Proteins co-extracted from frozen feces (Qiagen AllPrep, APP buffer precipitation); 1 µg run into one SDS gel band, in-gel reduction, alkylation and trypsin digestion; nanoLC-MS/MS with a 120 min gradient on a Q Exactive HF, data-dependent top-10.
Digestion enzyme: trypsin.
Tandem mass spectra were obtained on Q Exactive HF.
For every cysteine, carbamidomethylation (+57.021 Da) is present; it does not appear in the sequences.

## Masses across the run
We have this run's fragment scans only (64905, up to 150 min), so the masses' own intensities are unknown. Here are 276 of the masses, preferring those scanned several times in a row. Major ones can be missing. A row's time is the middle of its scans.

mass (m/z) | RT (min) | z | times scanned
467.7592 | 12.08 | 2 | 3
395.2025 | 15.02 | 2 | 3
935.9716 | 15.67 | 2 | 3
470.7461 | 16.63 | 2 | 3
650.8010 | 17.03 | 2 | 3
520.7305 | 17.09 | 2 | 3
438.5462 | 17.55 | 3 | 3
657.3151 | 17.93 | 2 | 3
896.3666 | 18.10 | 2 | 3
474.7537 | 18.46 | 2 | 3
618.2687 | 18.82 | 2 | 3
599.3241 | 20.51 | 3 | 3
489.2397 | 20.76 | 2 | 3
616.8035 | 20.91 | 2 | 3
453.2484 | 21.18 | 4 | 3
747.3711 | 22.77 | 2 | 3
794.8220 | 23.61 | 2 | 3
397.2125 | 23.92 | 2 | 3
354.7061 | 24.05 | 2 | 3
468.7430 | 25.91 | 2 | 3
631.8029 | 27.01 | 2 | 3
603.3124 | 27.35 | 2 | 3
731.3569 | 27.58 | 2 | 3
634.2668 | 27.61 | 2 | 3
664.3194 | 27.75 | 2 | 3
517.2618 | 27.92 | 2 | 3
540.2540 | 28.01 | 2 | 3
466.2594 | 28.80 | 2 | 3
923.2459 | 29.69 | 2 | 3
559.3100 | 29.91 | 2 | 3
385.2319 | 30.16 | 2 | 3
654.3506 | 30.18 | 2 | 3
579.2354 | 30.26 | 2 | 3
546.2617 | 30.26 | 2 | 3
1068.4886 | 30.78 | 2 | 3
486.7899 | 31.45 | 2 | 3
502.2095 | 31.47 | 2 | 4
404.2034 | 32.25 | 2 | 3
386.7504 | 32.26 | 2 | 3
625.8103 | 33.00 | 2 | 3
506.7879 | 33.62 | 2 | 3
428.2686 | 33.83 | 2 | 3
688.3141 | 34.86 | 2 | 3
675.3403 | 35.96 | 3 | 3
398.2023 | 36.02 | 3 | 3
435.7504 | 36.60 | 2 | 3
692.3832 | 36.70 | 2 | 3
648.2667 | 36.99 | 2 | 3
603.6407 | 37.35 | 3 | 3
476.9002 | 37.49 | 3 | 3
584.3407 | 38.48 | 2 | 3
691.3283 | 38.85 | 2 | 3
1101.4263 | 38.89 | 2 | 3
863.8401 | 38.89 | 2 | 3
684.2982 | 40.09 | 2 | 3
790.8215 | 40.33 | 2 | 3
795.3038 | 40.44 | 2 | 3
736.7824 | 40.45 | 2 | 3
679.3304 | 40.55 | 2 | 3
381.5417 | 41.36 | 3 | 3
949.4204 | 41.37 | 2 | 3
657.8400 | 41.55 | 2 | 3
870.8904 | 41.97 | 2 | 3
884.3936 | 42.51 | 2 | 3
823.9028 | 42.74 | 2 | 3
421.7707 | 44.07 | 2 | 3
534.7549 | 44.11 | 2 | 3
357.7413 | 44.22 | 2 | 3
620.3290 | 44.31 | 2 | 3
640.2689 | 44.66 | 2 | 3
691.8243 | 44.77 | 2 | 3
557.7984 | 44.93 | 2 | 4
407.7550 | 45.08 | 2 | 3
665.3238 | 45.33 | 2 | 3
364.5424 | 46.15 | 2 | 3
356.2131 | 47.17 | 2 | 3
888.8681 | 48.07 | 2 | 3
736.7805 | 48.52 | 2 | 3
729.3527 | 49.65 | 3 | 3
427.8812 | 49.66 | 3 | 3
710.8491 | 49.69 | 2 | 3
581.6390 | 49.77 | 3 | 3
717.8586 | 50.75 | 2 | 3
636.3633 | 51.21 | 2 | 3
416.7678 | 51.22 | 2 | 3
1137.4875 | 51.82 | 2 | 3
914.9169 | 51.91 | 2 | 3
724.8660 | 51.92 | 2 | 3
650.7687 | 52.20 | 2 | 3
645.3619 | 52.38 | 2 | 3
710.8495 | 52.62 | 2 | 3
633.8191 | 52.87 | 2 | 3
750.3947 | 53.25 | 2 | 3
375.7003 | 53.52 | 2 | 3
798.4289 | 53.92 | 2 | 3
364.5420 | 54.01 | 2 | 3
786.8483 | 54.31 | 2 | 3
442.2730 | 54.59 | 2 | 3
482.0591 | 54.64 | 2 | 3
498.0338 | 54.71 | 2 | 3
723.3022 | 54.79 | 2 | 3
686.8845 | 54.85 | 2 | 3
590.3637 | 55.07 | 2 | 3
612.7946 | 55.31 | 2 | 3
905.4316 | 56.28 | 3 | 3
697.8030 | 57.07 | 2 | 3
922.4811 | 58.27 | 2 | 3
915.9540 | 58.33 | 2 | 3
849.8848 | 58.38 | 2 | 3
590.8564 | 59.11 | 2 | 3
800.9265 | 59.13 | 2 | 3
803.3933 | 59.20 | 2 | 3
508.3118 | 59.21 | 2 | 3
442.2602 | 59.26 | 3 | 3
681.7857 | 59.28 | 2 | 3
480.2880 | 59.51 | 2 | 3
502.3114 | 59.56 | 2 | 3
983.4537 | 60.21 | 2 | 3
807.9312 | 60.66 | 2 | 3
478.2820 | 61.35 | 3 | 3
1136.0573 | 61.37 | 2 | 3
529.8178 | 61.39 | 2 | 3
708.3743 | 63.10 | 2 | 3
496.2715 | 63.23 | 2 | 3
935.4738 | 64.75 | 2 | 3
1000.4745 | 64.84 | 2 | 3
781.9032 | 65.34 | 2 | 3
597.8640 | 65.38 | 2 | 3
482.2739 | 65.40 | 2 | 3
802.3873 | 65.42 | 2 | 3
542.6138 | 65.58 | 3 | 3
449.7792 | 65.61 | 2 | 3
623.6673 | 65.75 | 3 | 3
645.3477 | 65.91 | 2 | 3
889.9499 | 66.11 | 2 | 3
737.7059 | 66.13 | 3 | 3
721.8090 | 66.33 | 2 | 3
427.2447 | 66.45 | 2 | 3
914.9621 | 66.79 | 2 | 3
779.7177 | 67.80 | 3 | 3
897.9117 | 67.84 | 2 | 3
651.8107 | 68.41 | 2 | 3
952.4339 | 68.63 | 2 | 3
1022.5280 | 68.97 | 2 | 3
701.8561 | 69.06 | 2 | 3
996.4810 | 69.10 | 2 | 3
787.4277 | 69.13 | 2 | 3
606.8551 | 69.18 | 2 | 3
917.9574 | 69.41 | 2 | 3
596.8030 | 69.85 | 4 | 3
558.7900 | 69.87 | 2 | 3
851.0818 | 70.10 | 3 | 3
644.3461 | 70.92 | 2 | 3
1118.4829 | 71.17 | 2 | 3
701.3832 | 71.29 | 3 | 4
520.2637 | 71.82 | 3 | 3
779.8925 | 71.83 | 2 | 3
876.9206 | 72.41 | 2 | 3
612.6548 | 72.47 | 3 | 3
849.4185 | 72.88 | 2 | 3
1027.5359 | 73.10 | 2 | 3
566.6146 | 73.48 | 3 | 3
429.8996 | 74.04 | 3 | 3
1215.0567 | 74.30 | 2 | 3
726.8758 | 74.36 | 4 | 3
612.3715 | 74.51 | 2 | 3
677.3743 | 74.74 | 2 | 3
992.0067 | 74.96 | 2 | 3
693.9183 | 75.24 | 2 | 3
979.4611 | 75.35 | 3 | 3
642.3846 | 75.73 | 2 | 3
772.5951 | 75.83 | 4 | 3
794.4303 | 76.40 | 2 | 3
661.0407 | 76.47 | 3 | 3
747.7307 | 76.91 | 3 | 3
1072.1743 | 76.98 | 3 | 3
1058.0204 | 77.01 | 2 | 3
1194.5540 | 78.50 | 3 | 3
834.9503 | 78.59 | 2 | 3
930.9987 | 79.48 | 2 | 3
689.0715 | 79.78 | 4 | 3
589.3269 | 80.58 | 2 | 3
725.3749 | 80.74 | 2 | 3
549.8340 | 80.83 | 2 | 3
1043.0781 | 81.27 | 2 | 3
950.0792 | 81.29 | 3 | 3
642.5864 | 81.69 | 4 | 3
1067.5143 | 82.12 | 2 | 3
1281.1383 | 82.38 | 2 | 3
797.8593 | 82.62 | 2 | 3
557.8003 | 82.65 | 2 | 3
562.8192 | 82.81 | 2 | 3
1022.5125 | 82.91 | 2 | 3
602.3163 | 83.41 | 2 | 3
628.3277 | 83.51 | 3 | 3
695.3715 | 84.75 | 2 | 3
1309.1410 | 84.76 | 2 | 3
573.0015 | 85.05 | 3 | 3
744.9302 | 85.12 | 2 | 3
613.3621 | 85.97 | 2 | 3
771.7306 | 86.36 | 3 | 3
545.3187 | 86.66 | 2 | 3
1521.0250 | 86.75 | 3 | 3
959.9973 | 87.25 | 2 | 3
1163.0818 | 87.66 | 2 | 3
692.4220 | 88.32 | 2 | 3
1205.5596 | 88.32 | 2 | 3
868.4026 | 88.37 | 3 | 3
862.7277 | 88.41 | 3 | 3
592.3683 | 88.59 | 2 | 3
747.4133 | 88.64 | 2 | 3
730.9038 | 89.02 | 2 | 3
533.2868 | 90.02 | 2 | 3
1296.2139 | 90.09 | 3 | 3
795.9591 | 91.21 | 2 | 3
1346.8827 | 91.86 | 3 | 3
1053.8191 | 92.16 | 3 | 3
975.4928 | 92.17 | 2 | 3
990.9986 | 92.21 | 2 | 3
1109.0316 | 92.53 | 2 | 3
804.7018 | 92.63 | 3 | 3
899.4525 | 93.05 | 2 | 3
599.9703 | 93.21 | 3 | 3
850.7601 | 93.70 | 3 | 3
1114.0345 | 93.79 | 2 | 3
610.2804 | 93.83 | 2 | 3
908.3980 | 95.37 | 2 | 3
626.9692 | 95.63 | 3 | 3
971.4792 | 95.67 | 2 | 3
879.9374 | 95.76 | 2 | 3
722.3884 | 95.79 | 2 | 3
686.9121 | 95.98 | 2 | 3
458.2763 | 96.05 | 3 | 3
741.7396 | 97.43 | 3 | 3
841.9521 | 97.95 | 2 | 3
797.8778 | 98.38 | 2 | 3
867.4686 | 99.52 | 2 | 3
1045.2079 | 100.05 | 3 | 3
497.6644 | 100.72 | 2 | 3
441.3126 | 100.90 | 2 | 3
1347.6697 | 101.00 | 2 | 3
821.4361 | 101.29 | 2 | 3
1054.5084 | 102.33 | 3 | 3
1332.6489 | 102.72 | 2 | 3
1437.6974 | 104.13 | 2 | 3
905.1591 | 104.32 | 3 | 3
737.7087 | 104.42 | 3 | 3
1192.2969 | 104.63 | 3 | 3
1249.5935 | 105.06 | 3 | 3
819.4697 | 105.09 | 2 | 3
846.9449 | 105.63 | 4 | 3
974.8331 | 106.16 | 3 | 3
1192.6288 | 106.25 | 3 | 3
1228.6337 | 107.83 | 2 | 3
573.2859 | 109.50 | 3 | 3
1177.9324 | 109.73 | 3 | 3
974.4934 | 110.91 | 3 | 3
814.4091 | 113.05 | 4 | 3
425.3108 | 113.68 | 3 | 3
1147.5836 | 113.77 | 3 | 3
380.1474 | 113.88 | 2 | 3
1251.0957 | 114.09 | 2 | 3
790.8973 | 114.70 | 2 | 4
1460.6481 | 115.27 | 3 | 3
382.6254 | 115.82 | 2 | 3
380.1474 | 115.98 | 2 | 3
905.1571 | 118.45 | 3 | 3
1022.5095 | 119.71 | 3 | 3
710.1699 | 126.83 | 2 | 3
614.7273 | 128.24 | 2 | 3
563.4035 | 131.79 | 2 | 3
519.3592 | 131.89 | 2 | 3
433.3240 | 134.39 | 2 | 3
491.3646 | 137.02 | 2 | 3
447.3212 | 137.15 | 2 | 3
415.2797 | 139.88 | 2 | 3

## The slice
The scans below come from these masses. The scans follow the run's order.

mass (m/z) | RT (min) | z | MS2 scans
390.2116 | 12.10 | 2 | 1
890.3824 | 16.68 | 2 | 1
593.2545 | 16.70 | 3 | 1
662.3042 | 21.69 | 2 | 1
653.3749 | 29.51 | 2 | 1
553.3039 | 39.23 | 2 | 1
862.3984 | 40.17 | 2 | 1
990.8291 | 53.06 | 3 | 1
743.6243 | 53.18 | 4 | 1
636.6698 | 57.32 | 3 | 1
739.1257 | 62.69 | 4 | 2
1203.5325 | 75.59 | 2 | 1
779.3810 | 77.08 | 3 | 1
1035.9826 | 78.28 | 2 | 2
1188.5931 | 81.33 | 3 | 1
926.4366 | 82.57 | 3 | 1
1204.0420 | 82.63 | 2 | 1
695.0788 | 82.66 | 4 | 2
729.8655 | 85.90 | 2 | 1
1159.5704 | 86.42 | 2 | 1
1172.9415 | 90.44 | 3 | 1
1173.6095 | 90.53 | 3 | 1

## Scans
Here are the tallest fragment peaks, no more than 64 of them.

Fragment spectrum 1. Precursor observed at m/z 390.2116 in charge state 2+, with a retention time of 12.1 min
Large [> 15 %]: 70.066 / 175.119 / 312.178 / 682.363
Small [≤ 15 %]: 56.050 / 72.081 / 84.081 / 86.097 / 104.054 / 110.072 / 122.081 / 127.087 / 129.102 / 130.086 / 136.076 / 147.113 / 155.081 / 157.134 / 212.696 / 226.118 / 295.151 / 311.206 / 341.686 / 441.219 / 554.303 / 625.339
What it could be: {"PGALEHR": "very high"}
Annotation:
70.066  Imm-P
312.178  y2
682.363  y6
175.119  y1
155.081  b2
226.118  b3
127.087  a2
441.219  y3
86.097  Imm-L/I
625.339  y5
554.303  y4
110.072  Imm-H
341.686  y6++
295.151  y2-NH3

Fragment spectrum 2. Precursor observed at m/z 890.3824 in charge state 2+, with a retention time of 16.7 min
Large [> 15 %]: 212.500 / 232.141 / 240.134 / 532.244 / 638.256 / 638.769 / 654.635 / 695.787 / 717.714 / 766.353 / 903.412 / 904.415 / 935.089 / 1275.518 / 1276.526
What it could be: {"GTVMNPCDHPHGGGEGR picked at isotope +2": "high"}
Annotation:
766.353  y8
1276.526  y12 13C
240.134  b3-H2O
904.415  y9 13C
903.412  y9
1275.518  y12
532.244  y6
232.141  y2

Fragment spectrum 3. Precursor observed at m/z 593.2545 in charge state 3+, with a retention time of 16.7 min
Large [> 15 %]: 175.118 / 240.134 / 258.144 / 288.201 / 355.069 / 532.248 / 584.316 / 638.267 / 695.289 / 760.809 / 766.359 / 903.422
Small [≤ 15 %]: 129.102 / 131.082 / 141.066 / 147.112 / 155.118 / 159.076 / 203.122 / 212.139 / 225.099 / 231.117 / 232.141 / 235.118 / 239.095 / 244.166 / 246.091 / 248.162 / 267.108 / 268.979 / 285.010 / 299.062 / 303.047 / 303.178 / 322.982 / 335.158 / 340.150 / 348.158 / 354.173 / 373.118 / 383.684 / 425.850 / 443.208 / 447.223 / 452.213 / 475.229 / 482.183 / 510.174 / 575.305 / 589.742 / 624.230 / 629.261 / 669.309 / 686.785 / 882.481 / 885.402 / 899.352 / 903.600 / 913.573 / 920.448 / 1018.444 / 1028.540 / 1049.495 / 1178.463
What it could be: {"GTVMNPCDHPHGGGEGR": "very high"}
Annotation:
638.267  y12++
766.359  y8
240.134  b3-H2O
760.809  y14++
695.289  y13++
532.248  y6
175.118  y1
258.144  b3
903.422  y9
232.141  y2
510.174  internal PCDH
443.208  y9-H2O++
373.118  internal PCD
589.742  y11++
669.309  y7
452.213  y9++
686.785  y13-NH3++
246.091  internal MN
203.122  internal VM-CO
1018.444  y10
159.076  b2
629.261  y12-H2O++
475.229  y5
383.684  y8++
231.117  internal VM
131.082  a2
141.066  b2-H2O
335.158  y7++
885.402  y9-H2O
235.118  internal HP
1178.463  y11

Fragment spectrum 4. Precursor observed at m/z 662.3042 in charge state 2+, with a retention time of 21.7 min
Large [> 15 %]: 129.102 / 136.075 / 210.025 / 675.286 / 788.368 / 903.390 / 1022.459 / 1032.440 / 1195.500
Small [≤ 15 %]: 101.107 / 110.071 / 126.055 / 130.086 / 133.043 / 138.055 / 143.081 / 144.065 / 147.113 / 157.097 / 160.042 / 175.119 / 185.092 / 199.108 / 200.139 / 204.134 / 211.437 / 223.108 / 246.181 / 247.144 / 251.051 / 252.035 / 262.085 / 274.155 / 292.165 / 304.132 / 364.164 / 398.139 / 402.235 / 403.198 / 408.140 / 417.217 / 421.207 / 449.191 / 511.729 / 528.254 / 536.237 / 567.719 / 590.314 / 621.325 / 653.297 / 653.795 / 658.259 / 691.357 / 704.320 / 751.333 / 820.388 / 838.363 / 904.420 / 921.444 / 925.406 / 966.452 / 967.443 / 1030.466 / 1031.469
What it could be: {"KYEDLPENCR": "very high"}
Annotation:
675.286  y5
1032.440  y8
788.368  y6
1195.500  y9
136.075  Imm-Y
903.390  y7
175.119  y1
653.795  parent-NH3++
292.165  b2
449.191  y3
421.207  b3
536.237  b4
101.107  a1
403.198  b3-H2O
408.140  internal YED
658.259  y5-NH3
133.043  Imm-C(cam)
653.297  parent-H2O++
274.155  b2-H2O

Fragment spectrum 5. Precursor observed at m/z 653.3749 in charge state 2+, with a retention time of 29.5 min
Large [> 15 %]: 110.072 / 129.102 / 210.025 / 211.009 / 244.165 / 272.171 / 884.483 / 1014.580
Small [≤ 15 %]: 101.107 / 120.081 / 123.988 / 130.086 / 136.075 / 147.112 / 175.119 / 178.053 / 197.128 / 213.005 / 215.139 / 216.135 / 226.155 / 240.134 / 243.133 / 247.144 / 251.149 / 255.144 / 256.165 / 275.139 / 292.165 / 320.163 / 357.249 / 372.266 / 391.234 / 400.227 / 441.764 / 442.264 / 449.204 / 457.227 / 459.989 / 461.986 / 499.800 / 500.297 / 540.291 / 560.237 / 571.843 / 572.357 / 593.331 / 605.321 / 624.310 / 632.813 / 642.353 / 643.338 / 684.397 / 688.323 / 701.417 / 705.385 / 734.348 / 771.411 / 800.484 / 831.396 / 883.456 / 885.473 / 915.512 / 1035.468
What it could be: {"YKVDVELSKPK": "very high"}
Annotation:
129.102  y1-H2O
244.165  y2
1014.580  y9
915.512  y8
136.075  Imm-Y
442.264  y4-NH3
292.165  b2
147.112  y1
571.843  y10++
391.234  b3
226.155  y2-H2O
800.484  y7
701.417  y6
457.227  internal DVEL
101.107  Imm-K
130.086  y1-NH3
605.321  b5
275.139  b2-NH3
684.397  y6-NH3

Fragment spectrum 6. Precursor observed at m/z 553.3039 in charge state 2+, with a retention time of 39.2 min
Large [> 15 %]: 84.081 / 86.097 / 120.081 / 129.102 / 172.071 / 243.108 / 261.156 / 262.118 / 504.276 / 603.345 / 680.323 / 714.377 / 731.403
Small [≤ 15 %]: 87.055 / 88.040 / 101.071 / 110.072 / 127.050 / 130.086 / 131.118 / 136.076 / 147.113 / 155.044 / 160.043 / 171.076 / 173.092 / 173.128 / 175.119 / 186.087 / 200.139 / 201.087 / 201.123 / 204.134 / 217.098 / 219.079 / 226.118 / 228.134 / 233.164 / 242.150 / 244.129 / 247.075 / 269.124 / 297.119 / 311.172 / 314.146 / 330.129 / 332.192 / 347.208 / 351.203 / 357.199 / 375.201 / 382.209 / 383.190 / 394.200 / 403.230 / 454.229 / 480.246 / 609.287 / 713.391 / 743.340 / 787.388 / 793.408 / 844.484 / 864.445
What it could be: {"GGFIQVTAANK": "very high"}
Annotation:
120.081  Imm-F
86.097  Imm-L/I
262.118  b3
603.345  y6
731.403  y7
504.276  y5
129.102  y1-H2O
714.377  y7-NH3
261.156  y2
84.081  Imm-K-NH3
332.192  y3
403.230  y4
147.113  y1
242.150  internal IQ
347.208  a4
844.484  y8
375.201  b4
130.086  y1-NH3
87.055  a2
173.128  internal VT-CO
244.129  y2-NH3
713.391  y7-H2O
173.092  internal TA
101.071  Imm-Q
228.134  internal QV
186.087  internal AN
200.139  internal QV-CO
201.123  internal VT
Another precursor seems to contribute: GNAAIAEEFGK (2+, m/z 553.78): b2 172.071, y2 204.134, b3 243.108, b4 314.146, y3 351.203, y4 480.246, y5 609.287, y6 680.323, y7 793.408, y8 864.445

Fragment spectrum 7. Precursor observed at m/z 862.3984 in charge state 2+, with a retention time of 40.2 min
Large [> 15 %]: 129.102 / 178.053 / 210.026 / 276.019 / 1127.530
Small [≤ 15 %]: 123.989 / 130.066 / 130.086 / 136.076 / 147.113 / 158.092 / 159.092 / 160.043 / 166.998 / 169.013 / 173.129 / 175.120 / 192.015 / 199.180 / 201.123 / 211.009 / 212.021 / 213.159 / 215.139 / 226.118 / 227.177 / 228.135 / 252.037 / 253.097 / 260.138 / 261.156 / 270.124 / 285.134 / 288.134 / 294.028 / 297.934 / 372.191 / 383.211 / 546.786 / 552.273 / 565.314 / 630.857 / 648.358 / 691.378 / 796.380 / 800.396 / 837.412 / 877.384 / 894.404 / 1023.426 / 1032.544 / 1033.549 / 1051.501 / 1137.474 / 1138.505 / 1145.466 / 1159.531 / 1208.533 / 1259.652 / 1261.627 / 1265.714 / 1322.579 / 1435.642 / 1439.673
What it could be: {"WTINANENNNYQNK picked at isotope +1": "very high"}
Annotation:
129.102  y1-H2O
159.092  Imm-W
270.124  b2-H2O
288.134  b2
147.113  y1
261.156  y2
136.076  Imm-Y
1322.579  y11
1137.474  y9
130.086  y1-NH3
1208.533  y10
552.273  y4
894.404  y7
383.211  b3-H2O
260.138  a2
1435.642  y12
877.384  y7-NH3
372.191  y3-NH3

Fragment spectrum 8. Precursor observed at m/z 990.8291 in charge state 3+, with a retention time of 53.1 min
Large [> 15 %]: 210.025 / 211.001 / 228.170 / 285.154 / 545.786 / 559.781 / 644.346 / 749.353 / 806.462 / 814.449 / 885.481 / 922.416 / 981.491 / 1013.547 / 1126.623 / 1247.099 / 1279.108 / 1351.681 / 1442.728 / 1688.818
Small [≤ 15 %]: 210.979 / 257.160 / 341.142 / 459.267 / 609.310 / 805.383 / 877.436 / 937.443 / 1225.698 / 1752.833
What it could be: {"ANVKPEQVDHVYM(ox)GCVIQAGLGQNVAR picked at isotope +1": "very high"}
Annotation:
1013.547  y10
814.449  y8
885.481  y9
1126.623  y11
1247.099  b23-H2O++
285.154  b3
1279.108  y23++
1442.728  y14
644.346  y6
981.491  b9
228.170  internal VK
922.416  b16++
559.781  b10++
1225.698  y12
609.310  b11++
1752.833  y16
257.160  a3
459.267  y4

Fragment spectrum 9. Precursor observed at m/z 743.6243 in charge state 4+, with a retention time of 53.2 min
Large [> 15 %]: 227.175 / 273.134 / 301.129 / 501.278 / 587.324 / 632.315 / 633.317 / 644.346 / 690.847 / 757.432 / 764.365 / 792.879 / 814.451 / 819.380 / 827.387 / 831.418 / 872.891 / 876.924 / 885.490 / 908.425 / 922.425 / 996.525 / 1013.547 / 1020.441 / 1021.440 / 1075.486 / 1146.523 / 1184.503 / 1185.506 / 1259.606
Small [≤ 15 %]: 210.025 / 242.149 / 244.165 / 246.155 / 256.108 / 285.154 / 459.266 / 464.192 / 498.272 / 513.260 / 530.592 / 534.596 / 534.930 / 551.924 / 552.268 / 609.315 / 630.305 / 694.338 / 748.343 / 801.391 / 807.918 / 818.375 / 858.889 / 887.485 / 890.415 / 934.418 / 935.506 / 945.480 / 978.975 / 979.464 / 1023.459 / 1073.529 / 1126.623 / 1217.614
What it could be: {"ANVKPEQVDHVYM(ox)GCVIQAGLGQNVAR picked at isotope +2": "very high"}
Annotation:
644.346  y6
814.451  y8
885.490  y9
1013.547  y10
872.891  b15++
922.425  b16++
876.924  y16++
757.432  y7
792.879  b14++
764.365  b13++
587.324  y5
996.525  y10-NH3
690.847  b12++
285.154  b3
242.149  internal IQ
459.266  y4
978.975  b17++
246.155  y2
1217.614  b11
609.315  b11++
1126.623  y11

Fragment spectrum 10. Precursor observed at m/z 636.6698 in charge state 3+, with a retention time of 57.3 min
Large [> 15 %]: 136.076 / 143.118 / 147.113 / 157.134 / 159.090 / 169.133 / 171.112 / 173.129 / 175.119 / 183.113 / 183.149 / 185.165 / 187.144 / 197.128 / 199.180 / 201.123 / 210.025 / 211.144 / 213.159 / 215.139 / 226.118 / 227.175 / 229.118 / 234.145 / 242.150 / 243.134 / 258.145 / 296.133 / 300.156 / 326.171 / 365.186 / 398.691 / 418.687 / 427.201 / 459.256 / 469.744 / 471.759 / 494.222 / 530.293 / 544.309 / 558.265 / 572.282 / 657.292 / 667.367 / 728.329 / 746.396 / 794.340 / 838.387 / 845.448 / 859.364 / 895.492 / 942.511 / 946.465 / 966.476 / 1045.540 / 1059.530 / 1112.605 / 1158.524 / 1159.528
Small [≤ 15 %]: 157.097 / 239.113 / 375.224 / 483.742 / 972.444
What it could be: {"KAGWDTHGLPVELEVEK": "high"}
Annotation:
942.511  y8
427.201  b8++
147.113  y1
746.396  y6
159.090  Imm-W
471.759  y8++
845.448  y7
1112.605  y10
966.476  b9
326.171  internal PVE
418.687  b8-NH3++
183.113  b2-NH3
258.145  y2-H2O
365.186  y6-NH3++
398.691  b7++
667.367  internal PVELEV
558.265  b5
296.133  internal THG
375.224  y3
483.742  b9++

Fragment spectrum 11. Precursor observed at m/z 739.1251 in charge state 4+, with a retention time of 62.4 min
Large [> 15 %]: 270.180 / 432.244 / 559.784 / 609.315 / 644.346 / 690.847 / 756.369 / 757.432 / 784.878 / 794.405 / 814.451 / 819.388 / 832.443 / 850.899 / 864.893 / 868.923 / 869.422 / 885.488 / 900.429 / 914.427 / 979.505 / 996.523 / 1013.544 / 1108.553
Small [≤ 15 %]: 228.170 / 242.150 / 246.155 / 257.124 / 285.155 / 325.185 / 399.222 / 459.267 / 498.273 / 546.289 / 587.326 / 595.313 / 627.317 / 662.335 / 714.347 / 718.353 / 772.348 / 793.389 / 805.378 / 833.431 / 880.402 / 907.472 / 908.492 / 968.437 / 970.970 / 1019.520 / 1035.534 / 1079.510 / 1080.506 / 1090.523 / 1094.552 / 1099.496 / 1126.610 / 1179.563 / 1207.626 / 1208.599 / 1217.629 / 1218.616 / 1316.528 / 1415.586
What it could be: {"ANVKPEQVDHVYMGCVIQAGLGQNVAR": "very high"}
Annotation:
814.451  y8
644.346  y6
885.488  y9
1013.544  y10
864.893  b15++
914.427  b16++
690.847  b12++
869.422  y16++ 13C
784.878  b14++
996.523  y10-NH3
757.432  y7
868.923  y16++
756.369  b13++
559.784  b10++
609.315  b11++
285.155  b3
587.326  y5
242.150  internal IQ
459.267  y4
970.970  b17++
1217.629  b11
246.155  y2
627.317  y6-NH3
228.170  internal VK
1090.523  b20-NH3++
257.124  internal QAG

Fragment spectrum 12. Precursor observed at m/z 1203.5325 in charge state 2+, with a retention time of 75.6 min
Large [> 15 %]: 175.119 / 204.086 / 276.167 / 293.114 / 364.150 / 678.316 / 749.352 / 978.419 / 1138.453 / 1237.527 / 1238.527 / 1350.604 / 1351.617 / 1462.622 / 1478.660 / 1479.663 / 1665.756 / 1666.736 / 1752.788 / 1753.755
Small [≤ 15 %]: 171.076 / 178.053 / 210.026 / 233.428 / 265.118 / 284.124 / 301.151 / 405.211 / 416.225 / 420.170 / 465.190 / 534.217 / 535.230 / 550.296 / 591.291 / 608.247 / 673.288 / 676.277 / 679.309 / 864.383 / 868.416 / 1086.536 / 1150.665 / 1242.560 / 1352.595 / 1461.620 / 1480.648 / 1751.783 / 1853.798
What it could be: {"YEATSTSWQ(deam)IVCNDASWETR picked at isotope +1": "moderate", "YEATSTSWQIVCNDASWETR picked at isotope +2": "very low"}
A deamidated peptide is hard to tell from a heavier isotope of the unmodified one.
Annotation for the first candidate:
1238.527  y10 13C
1138.453  y9
1237.527  y10
1752.788  y14
1351.617  y11 13C
1479.663  y12
1665.756  y13
293.114  b2
276.167  y2
1350.604  y11
175.119  y1
749.352  y6
1462.622  y12-NH3
678.316  y5
978.419  y8
364.150  b3
1853.798  y15
265.118  a2
465.190  b4
534.217  b5-H2O
1461.620  y12-H2O
591.291  y4
405.211  y3
864.383  y7

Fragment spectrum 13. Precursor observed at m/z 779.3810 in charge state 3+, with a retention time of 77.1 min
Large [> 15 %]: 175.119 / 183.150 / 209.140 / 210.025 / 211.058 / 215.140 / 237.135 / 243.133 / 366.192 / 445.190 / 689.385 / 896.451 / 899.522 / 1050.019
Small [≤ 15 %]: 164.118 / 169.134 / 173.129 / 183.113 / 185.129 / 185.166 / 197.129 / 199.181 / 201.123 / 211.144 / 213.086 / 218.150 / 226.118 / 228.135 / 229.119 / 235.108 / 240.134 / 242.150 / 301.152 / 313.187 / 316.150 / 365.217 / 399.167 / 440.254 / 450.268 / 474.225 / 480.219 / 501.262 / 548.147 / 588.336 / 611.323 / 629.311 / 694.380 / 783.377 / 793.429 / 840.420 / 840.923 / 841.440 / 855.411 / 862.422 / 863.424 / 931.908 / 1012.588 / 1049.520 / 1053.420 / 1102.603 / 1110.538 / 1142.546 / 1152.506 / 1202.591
What it could be: {"SDIEIAQECEM(ox)LPITQIAEK picked at isotope +2": "high"}
Annotation:
899.522  y8
445.190  b4
689.385  y6
316.150  b3
440.254  internal PITQ
450.268  y8++
1012.588  y9
313.187  internal IAQ
588.336  y5
629.311  b6

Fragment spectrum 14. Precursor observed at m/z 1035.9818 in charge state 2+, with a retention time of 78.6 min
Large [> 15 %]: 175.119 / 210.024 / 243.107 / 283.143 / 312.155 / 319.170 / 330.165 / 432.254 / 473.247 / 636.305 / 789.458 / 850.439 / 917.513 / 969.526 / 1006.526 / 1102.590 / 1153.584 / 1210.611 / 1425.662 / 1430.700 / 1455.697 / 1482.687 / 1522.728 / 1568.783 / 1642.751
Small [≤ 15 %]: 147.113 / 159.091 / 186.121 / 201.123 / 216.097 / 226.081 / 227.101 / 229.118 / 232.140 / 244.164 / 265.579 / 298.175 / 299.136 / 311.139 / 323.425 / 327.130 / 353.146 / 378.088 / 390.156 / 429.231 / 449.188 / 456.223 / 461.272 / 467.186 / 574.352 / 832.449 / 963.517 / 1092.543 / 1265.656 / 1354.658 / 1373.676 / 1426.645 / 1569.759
What it could be: {"FYNSEGYGFGVTLYPNSR": "very high"}
Annotation:
473.247  y4
1430.700  y13
1210.611  y11
1006.526  y9
636.305  y5
283.143  a2
850.439  y7
175.119  y1
1153.584  y10
1373.676  y12
311.139  b2
456.223  y4-NH3
299.136  internal PNS

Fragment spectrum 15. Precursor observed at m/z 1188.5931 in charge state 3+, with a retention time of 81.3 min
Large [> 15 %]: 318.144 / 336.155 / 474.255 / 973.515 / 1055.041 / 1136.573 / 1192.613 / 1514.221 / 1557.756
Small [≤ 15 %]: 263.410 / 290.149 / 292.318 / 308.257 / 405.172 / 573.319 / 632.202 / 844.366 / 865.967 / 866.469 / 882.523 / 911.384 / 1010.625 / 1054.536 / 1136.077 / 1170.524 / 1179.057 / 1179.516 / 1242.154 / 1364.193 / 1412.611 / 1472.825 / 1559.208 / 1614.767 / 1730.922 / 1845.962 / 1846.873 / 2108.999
What it could be: {"SFTISGDENEVLYYVDGSNPVHEKPVIVPTEK picked at isotope +1": "moderate", "SFTISGDENEVLYYVDGSDPVHEKPVIVPTEK": "very low"}
The evidence is split between these peptides.
Annotation for the first candidate:
474.255  y4
318.144  b3-H2O
336.155  b3
1136.573  y20++ 13C
1055.041  y19++ 13C
1557.756  y28++
1192.613  y21++
1514.221  y27++
573.319  y5
1054.536  y19++
1136.077  y20++
866.469  y16++ 13C
1242.154  y22++
882.523  y8
1472.825  y13
1730.922  y16
865.967  y16++
1845.962  y17
1010.625  y9
1179.516  b11

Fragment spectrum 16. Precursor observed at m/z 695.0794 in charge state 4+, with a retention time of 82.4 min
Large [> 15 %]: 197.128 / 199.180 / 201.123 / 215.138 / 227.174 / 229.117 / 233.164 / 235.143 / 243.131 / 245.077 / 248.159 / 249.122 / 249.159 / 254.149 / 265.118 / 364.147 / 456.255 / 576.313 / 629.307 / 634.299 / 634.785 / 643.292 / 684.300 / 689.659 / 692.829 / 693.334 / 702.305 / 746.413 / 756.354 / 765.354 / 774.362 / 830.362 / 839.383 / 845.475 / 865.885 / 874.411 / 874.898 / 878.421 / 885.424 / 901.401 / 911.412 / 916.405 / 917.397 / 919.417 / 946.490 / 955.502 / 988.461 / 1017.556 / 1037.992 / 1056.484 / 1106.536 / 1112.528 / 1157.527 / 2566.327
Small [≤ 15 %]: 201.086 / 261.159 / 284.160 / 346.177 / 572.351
What it could be: {"VAWDETVDLAEYVQTHYGAGDAHTK picked at isotope +1": "moderate", "VAWN(deam)ETVDLAEYVQTHYGAGDAHTK picked at isotope +1": "very low"}
Annotation for the first candidate:
774.362  y14++
756.354  y8
916.405  b8
919.417  y9
201.123  internal TV
1056.484  y10
634.785  y12-NH3++
693.334  y13++ 13C
456.255  y4
874.411  y16++
692.829  y13++
229.117  internal DL
1157.527  y11
634.299  y12-H2O++
684.300  b6-H2O
901.401  y9-H2O
702.305  b6
245.077  internal DE
988.461  y18++
364.147  internal AEY
865.885  y16-NH3++
765.354  y14-H2O++
248.159  y2
1037.992  y19++
830.362  y15-NH3++
643.292  y12++
201.086  internal AE

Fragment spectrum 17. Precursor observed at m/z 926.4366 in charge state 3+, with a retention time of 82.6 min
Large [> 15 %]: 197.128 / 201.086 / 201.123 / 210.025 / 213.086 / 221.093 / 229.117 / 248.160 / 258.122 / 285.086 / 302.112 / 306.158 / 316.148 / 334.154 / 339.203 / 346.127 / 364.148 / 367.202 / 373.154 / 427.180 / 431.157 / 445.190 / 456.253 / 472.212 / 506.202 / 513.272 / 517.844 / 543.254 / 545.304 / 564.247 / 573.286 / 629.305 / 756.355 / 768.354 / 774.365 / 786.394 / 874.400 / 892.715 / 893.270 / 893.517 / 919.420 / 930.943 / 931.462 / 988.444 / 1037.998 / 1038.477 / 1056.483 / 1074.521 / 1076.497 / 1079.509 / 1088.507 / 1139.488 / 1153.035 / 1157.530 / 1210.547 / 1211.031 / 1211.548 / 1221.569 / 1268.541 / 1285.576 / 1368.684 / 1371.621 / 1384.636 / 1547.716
What it could be: {"VAWDETVDLAEYVQTHYGAGDAHTK picked at isotope +1": "moderate", "VAWN(deam)ETVDLAEYVQTHYGAGDAHTK picked at isotope +1": "very low"}
Annotation for the first candidate:
988.444  y18++
1088.507  y20++
756.355  y8
874.400  y16++
302.112  internal WD
456.253  y4
1285.576  y12
1211.548  b11-H2O
1038.477  y10-H2O
1056.483  y10
1157.530  y11
1210.547  y22++
919.420  y9
472.212  b4
930.943  y17++
774.365  y14++
1384.636  y13
431.157  internal WDE
1037.998  y19++
1547.716  y14
201.086  internal AE
201.123  internal TV
1268.541  y12-NH3
364.148  internal AEY
248.160  y2
1153.035  y21++
229.117  internal DL
258.122  internal AW
445.190  internal DETV
1079.509  y20-H2O++
367.202  y3-H2O
221.093  internal YG
316.148  internal TVD

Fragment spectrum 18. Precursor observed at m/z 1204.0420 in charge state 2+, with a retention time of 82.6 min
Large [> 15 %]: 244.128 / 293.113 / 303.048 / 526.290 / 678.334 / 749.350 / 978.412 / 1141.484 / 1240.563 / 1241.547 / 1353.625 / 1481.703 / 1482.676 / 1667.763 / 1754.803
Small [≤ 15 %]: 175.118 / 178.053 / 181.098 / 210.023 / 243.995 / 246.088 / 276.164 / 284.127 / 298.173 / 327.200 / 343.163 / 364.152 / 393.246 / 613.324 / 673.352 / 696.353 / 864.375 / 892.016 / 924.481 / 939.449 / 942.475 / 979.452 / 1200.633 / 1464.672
What it could be: {"YEATSTSWQIVCNDASWETR picked at isotope +3": "high"}
Annotation:
749.350  y6
978.412  y8
678.334  y5
293.113  b2
276.164  y2
364.152  b3
864.375  y7
175.118  y1

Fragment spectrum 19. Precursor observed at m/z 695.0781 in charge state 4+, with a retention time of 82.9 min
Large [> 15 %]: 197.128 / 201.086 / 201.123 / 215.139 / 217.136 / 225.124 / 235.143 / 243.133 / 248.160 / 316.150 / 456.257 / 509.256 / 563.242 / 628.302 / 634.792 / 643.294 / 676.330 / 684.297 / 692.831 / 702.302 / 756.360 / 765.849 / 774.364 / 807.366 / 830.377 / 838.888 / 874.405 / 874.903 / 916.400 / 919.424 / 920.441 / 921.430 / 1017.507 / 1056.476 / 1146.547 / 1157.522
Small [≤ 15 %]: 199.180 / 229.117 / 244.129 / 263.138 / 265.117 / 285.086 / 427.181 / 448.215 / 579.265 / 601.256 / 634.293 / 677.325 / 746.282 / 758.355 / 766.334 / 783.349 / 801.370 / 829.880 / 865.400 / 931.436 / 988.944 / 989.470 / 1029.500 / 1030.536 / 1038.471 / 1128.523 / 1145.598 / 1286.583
What it could be: {"VAWDETVDLAEYVQTHYGAGDAHTK picked at isotope +1": "moderate", "VAWN(deam)ETVDLAEYVQTHYGAGDAHTK picked at isotope +1": "very low"}
Annotation for the first candidate:
756.360  y8
807.366  y22+++
838.888  y15++
916.400  b8
774.364  y14++
692.831  y13++
874.903  y16++ 13C
920.441  b16-H2O++
919.424  y9
456.257  y4
634.792  y12-NH3++
874.405  y16++
1056.476  y10
684.297  b6-H2O
201.123  internal TV
1157.522  y11
830.377  y15-NH3++
235.143  internal YV-CO
248.160  y2
702.302  b6
643.294  y12++
201.086  internal AE
628.302  y6
765.849  y14-NH3++
316.150  internal TVD
1029.500  b9
601.256  b5
801.370  b7
829.880  y15-H2O++
634.293  y12-H2O++
783.349  b7-H2O
865.400  y16-H2O++
579.265  y11++
229.117  internal DL
1038.471  y10-H2O
263.138  internal YV

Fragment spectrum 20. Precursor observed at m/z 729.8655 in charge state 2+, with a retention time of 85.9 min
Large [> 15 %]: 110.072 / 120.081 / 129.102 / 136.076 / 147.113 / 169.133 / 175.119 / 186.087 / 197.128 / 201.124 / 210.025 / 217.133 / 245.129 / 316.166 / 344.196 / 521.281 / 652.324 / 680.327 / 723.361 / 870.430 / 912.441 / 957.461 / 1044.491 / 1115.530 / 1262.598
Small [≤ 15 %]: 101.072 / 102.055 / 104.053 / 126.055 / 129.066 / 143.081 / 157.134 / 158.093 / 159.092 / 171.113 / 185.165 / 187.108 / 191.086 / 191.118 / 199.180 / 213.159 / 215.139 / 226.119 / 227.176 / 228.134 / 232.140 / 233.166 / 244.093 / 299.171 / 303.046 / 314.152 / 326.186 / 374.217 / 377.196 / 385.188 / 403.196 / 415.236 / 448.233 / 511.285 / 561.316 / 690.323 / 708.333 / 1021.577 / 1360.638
What it could be: {"VPFASSFAMFAAGR": "very high"}
Annotation:
1115.530  y11
120.081  Imm-F
1044.491  y10
1262.598  y12
217.133  internal PF-CO
957.461  y9
245.129  internal PF
316.166  internal PFA
197.128  b2
723.361  y7
169.133  a2
870.430  y8
680.327  y13++
652.324  y6
175.119  y1
521.281  y5
344.196  b3
158.093  y1-NH3
104.053  Imm-M
232.140  y2
403.196  internal PFAS
143.081  internal AA
101.072  internal AG-CO
374.217  y4
415.236  b4
129.066  internal AG
326.186  b3-H2O

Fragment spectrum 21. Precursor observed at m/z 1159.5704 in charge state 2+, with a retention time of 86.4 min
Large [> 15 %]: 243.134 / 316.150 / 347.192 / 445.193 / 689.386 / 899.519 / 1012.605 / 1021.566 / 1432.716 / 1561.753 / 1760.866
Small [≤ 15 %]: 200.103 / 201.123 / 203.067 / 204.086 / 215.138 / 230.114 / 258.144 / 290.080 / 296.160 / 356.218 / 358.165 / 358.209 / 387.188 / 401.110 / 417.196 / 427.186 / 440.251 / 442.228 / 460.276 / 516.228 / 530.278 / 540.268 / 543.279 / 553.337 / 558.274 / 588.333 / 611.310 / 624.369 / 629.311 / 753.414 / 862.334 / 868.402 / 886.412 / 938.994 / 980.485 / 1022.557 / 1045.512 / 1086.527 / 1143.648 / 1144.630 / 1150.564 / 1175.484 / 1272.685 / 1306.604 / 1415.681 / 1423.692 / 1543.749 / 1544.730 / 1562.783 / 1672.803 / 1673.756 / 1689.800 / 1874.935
What it could be: {"SDIEIAQECEMLPITQIAEK": "very high"}
Annotation:
899.519  y8
445.193  b4
689.386  y6
1760.866  y15
1432.716  y12
1012.605  y9
316.150  b3
243.134  internal IE
347.192  y3
1561.753  y13
1143.648  y10
1272.685  y11
553.337  internal PITQI
1672.803  y14-NH3
558.274  b5
460.276  y4
440.251  internal PITQ
629.311  b6
1689.800  y14
886.412  b8
417.196  a4
624.369  internal PITQIA
588.333  y5
540.268  b5-H2O
356.218  internal IEI
1544.730  y13-NH3
200.103  internal AQ
530.278  a5
1175.484  b10
427.186  b4-H2O
1543.749  y13-H2O
258.144  y2-H2O
203.067  b2
442.228  internal EIAQ
611.310  b6-H2O
1150.564  parent-H2O++
1415.681  y12-NH3
290.080  internal EC
868.402  b8-H2O
230.114  internal TQ
215.138  internal IT

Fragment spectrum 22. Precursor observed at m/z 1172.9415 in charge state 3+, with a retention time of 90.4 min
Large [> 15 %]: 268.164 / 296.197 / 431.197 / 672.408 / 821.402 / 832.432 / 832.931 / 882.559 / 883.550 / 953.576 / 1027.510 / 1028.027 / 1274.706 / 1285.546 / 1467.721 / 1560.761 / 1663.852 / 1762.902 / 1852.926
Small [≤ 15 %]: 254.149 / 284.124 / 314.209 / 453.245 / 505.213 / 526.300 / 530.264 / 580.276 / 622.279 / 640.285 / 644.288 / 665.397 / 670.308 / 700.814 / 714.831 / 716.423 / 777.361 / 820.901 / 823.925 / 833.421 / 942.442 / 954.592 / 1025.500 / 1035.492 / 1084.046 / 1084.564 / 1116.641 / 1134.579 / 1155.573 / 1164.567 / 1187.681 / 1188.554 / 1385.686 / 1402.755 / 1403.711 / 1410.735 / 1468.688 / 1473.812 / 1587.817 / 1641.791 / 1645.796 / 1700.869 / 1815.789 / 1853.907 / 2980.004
What it could be: {"VITVDGDACEKPQNLIVPVGTSYEDVLNTAGLK picked at isotope +1": "moderate", "VITVDGDACEKPQN(deam)LIVPVGTSYEDVLNTAGLK": "very low"}
A deamidated peptide is hard to tell from a heavier isotope of the unmodified one.
Annotation for the first candidate:
1663.852  y16
1467.721  y14
832.931  y16++ 13C
832.432  y16++
296.197  b3-H2O
821.402  b15++ 13C
1852.926  b17
1762.902  y17
820.901  b15++
314.209  b3
453.245  internal PQNL
1410.735  y13
1188.554  b11
716.423  y7
254.149  internal PVG
823.925  y16-NH3++
665.397  internal PQNLIV

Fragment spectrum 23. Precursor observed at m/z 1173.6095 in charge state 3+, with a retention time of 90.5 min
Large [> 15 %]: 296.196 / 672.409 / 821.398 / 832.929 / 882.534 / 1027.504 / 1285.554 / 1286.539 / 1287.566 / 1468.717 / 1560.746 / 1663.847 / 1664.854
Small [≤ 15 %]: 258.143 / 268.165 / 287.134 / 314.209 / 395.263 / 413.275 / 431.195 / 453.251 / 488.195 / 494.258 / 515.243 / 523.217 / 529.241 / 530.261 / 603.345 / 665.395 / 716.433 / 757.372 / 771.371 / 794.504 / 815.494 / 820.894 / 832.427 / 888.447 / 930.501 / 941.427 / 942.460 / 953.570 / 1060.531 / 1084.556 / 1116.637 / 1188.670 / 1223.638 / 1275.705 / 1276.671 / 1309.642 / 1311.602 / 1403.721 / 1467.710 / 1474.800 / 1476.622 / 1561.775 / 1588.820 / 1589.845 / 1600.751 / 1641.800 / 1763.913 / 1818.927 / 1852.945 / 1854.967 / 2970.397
What it could be: {"VITVDGDACEKPQNLIVPVGTSYEDVLNTAGLK picked at isotope +3": "high"}
Annotation:
1664.854  y16 13C
1663.847  y16
1468.717  y14 13C
832.929  y16++ 13C
296.196  b3-H2O
821.398  b15++ 13C
1467.710  y14
820.894  b15++
395.263  b4-H2O
832.427  y16++
314.209  b3
1852.945  b17
603.345  y6
1309.642  y12
815.494  y8
413.275  b4
287.134  internal NTA
258.143  internal VGT
716.433  y7
665.395  internal PQNLIV

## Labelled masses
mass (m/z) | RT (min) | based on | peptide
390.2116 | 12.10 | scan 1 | PGALEHR
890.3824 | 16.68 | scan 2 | GTVMNPCDHPHGGGEGR picked at isotope +2
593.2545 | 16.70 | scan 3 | GTVMNPCDHPHGGGEGR
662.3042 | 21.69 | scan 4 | KYEDLPENCR
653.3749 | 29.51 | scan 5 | YKVDVELSKPK
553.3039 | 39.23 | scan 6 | GGFIQVTAANK
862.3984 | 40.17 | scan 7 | WTINANENNNYQNK picked at isotope +1
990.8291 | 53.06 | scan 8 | ANVKPEQVDHVYM(ox)GCVIQAGLGQNVAR picked at isotope +1
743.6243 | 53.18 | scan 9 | ANVKPEQVDHVYM(ox)GCVIQAGLGQNVAR picked at isotope +2
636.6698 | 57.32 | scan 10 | KAGWDTHGLPVELEVEK
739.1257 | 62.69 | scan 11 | ANVKPEQVDHVYMGCVIQAGLGQNVAR
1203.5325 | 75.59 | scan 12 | YEATSTSWQ(deam)IVCNDASWETR picked at isotope +1 (uncertain)
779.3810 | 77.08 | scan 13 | SDIEIAQECEM(ox)LPITQIAEK picked at isotope +2
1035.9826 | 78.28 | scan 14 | FYNSEGYGFGVTLYPNSR
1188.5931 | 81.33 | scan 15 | SFTISGDENEVLYYVDGSNPVHEKPVIVPTEK picked at isotope +1 (uncertain)
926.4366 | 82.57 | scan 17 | VAWDETVDLAEYVQTHYGAGDAHTK picked at isotope +1 (uncertain)
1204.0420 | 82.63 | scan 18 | YEATSTSWQIVCNDASWETR picked at isotope +3
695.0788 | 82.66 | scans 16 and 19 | VAWDETVDLAEYVQTHYGAGDAHTK picked at isotope +1 (uncertain)
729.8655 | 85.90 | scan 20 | VPFASSFAMFAAGR
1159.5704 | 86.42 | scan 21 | SDIEIAQECEMLPITQIAEK
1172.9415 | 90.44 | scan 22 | VITVDGDACEKPQNLIVPVGTSYEDVLNTAGLK picked at isotope +1 (uncertain)
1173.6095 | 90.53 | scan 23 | VITVDGDACEKPQNLIVPVGTSYEDVLNTAGLK picked at isotope +3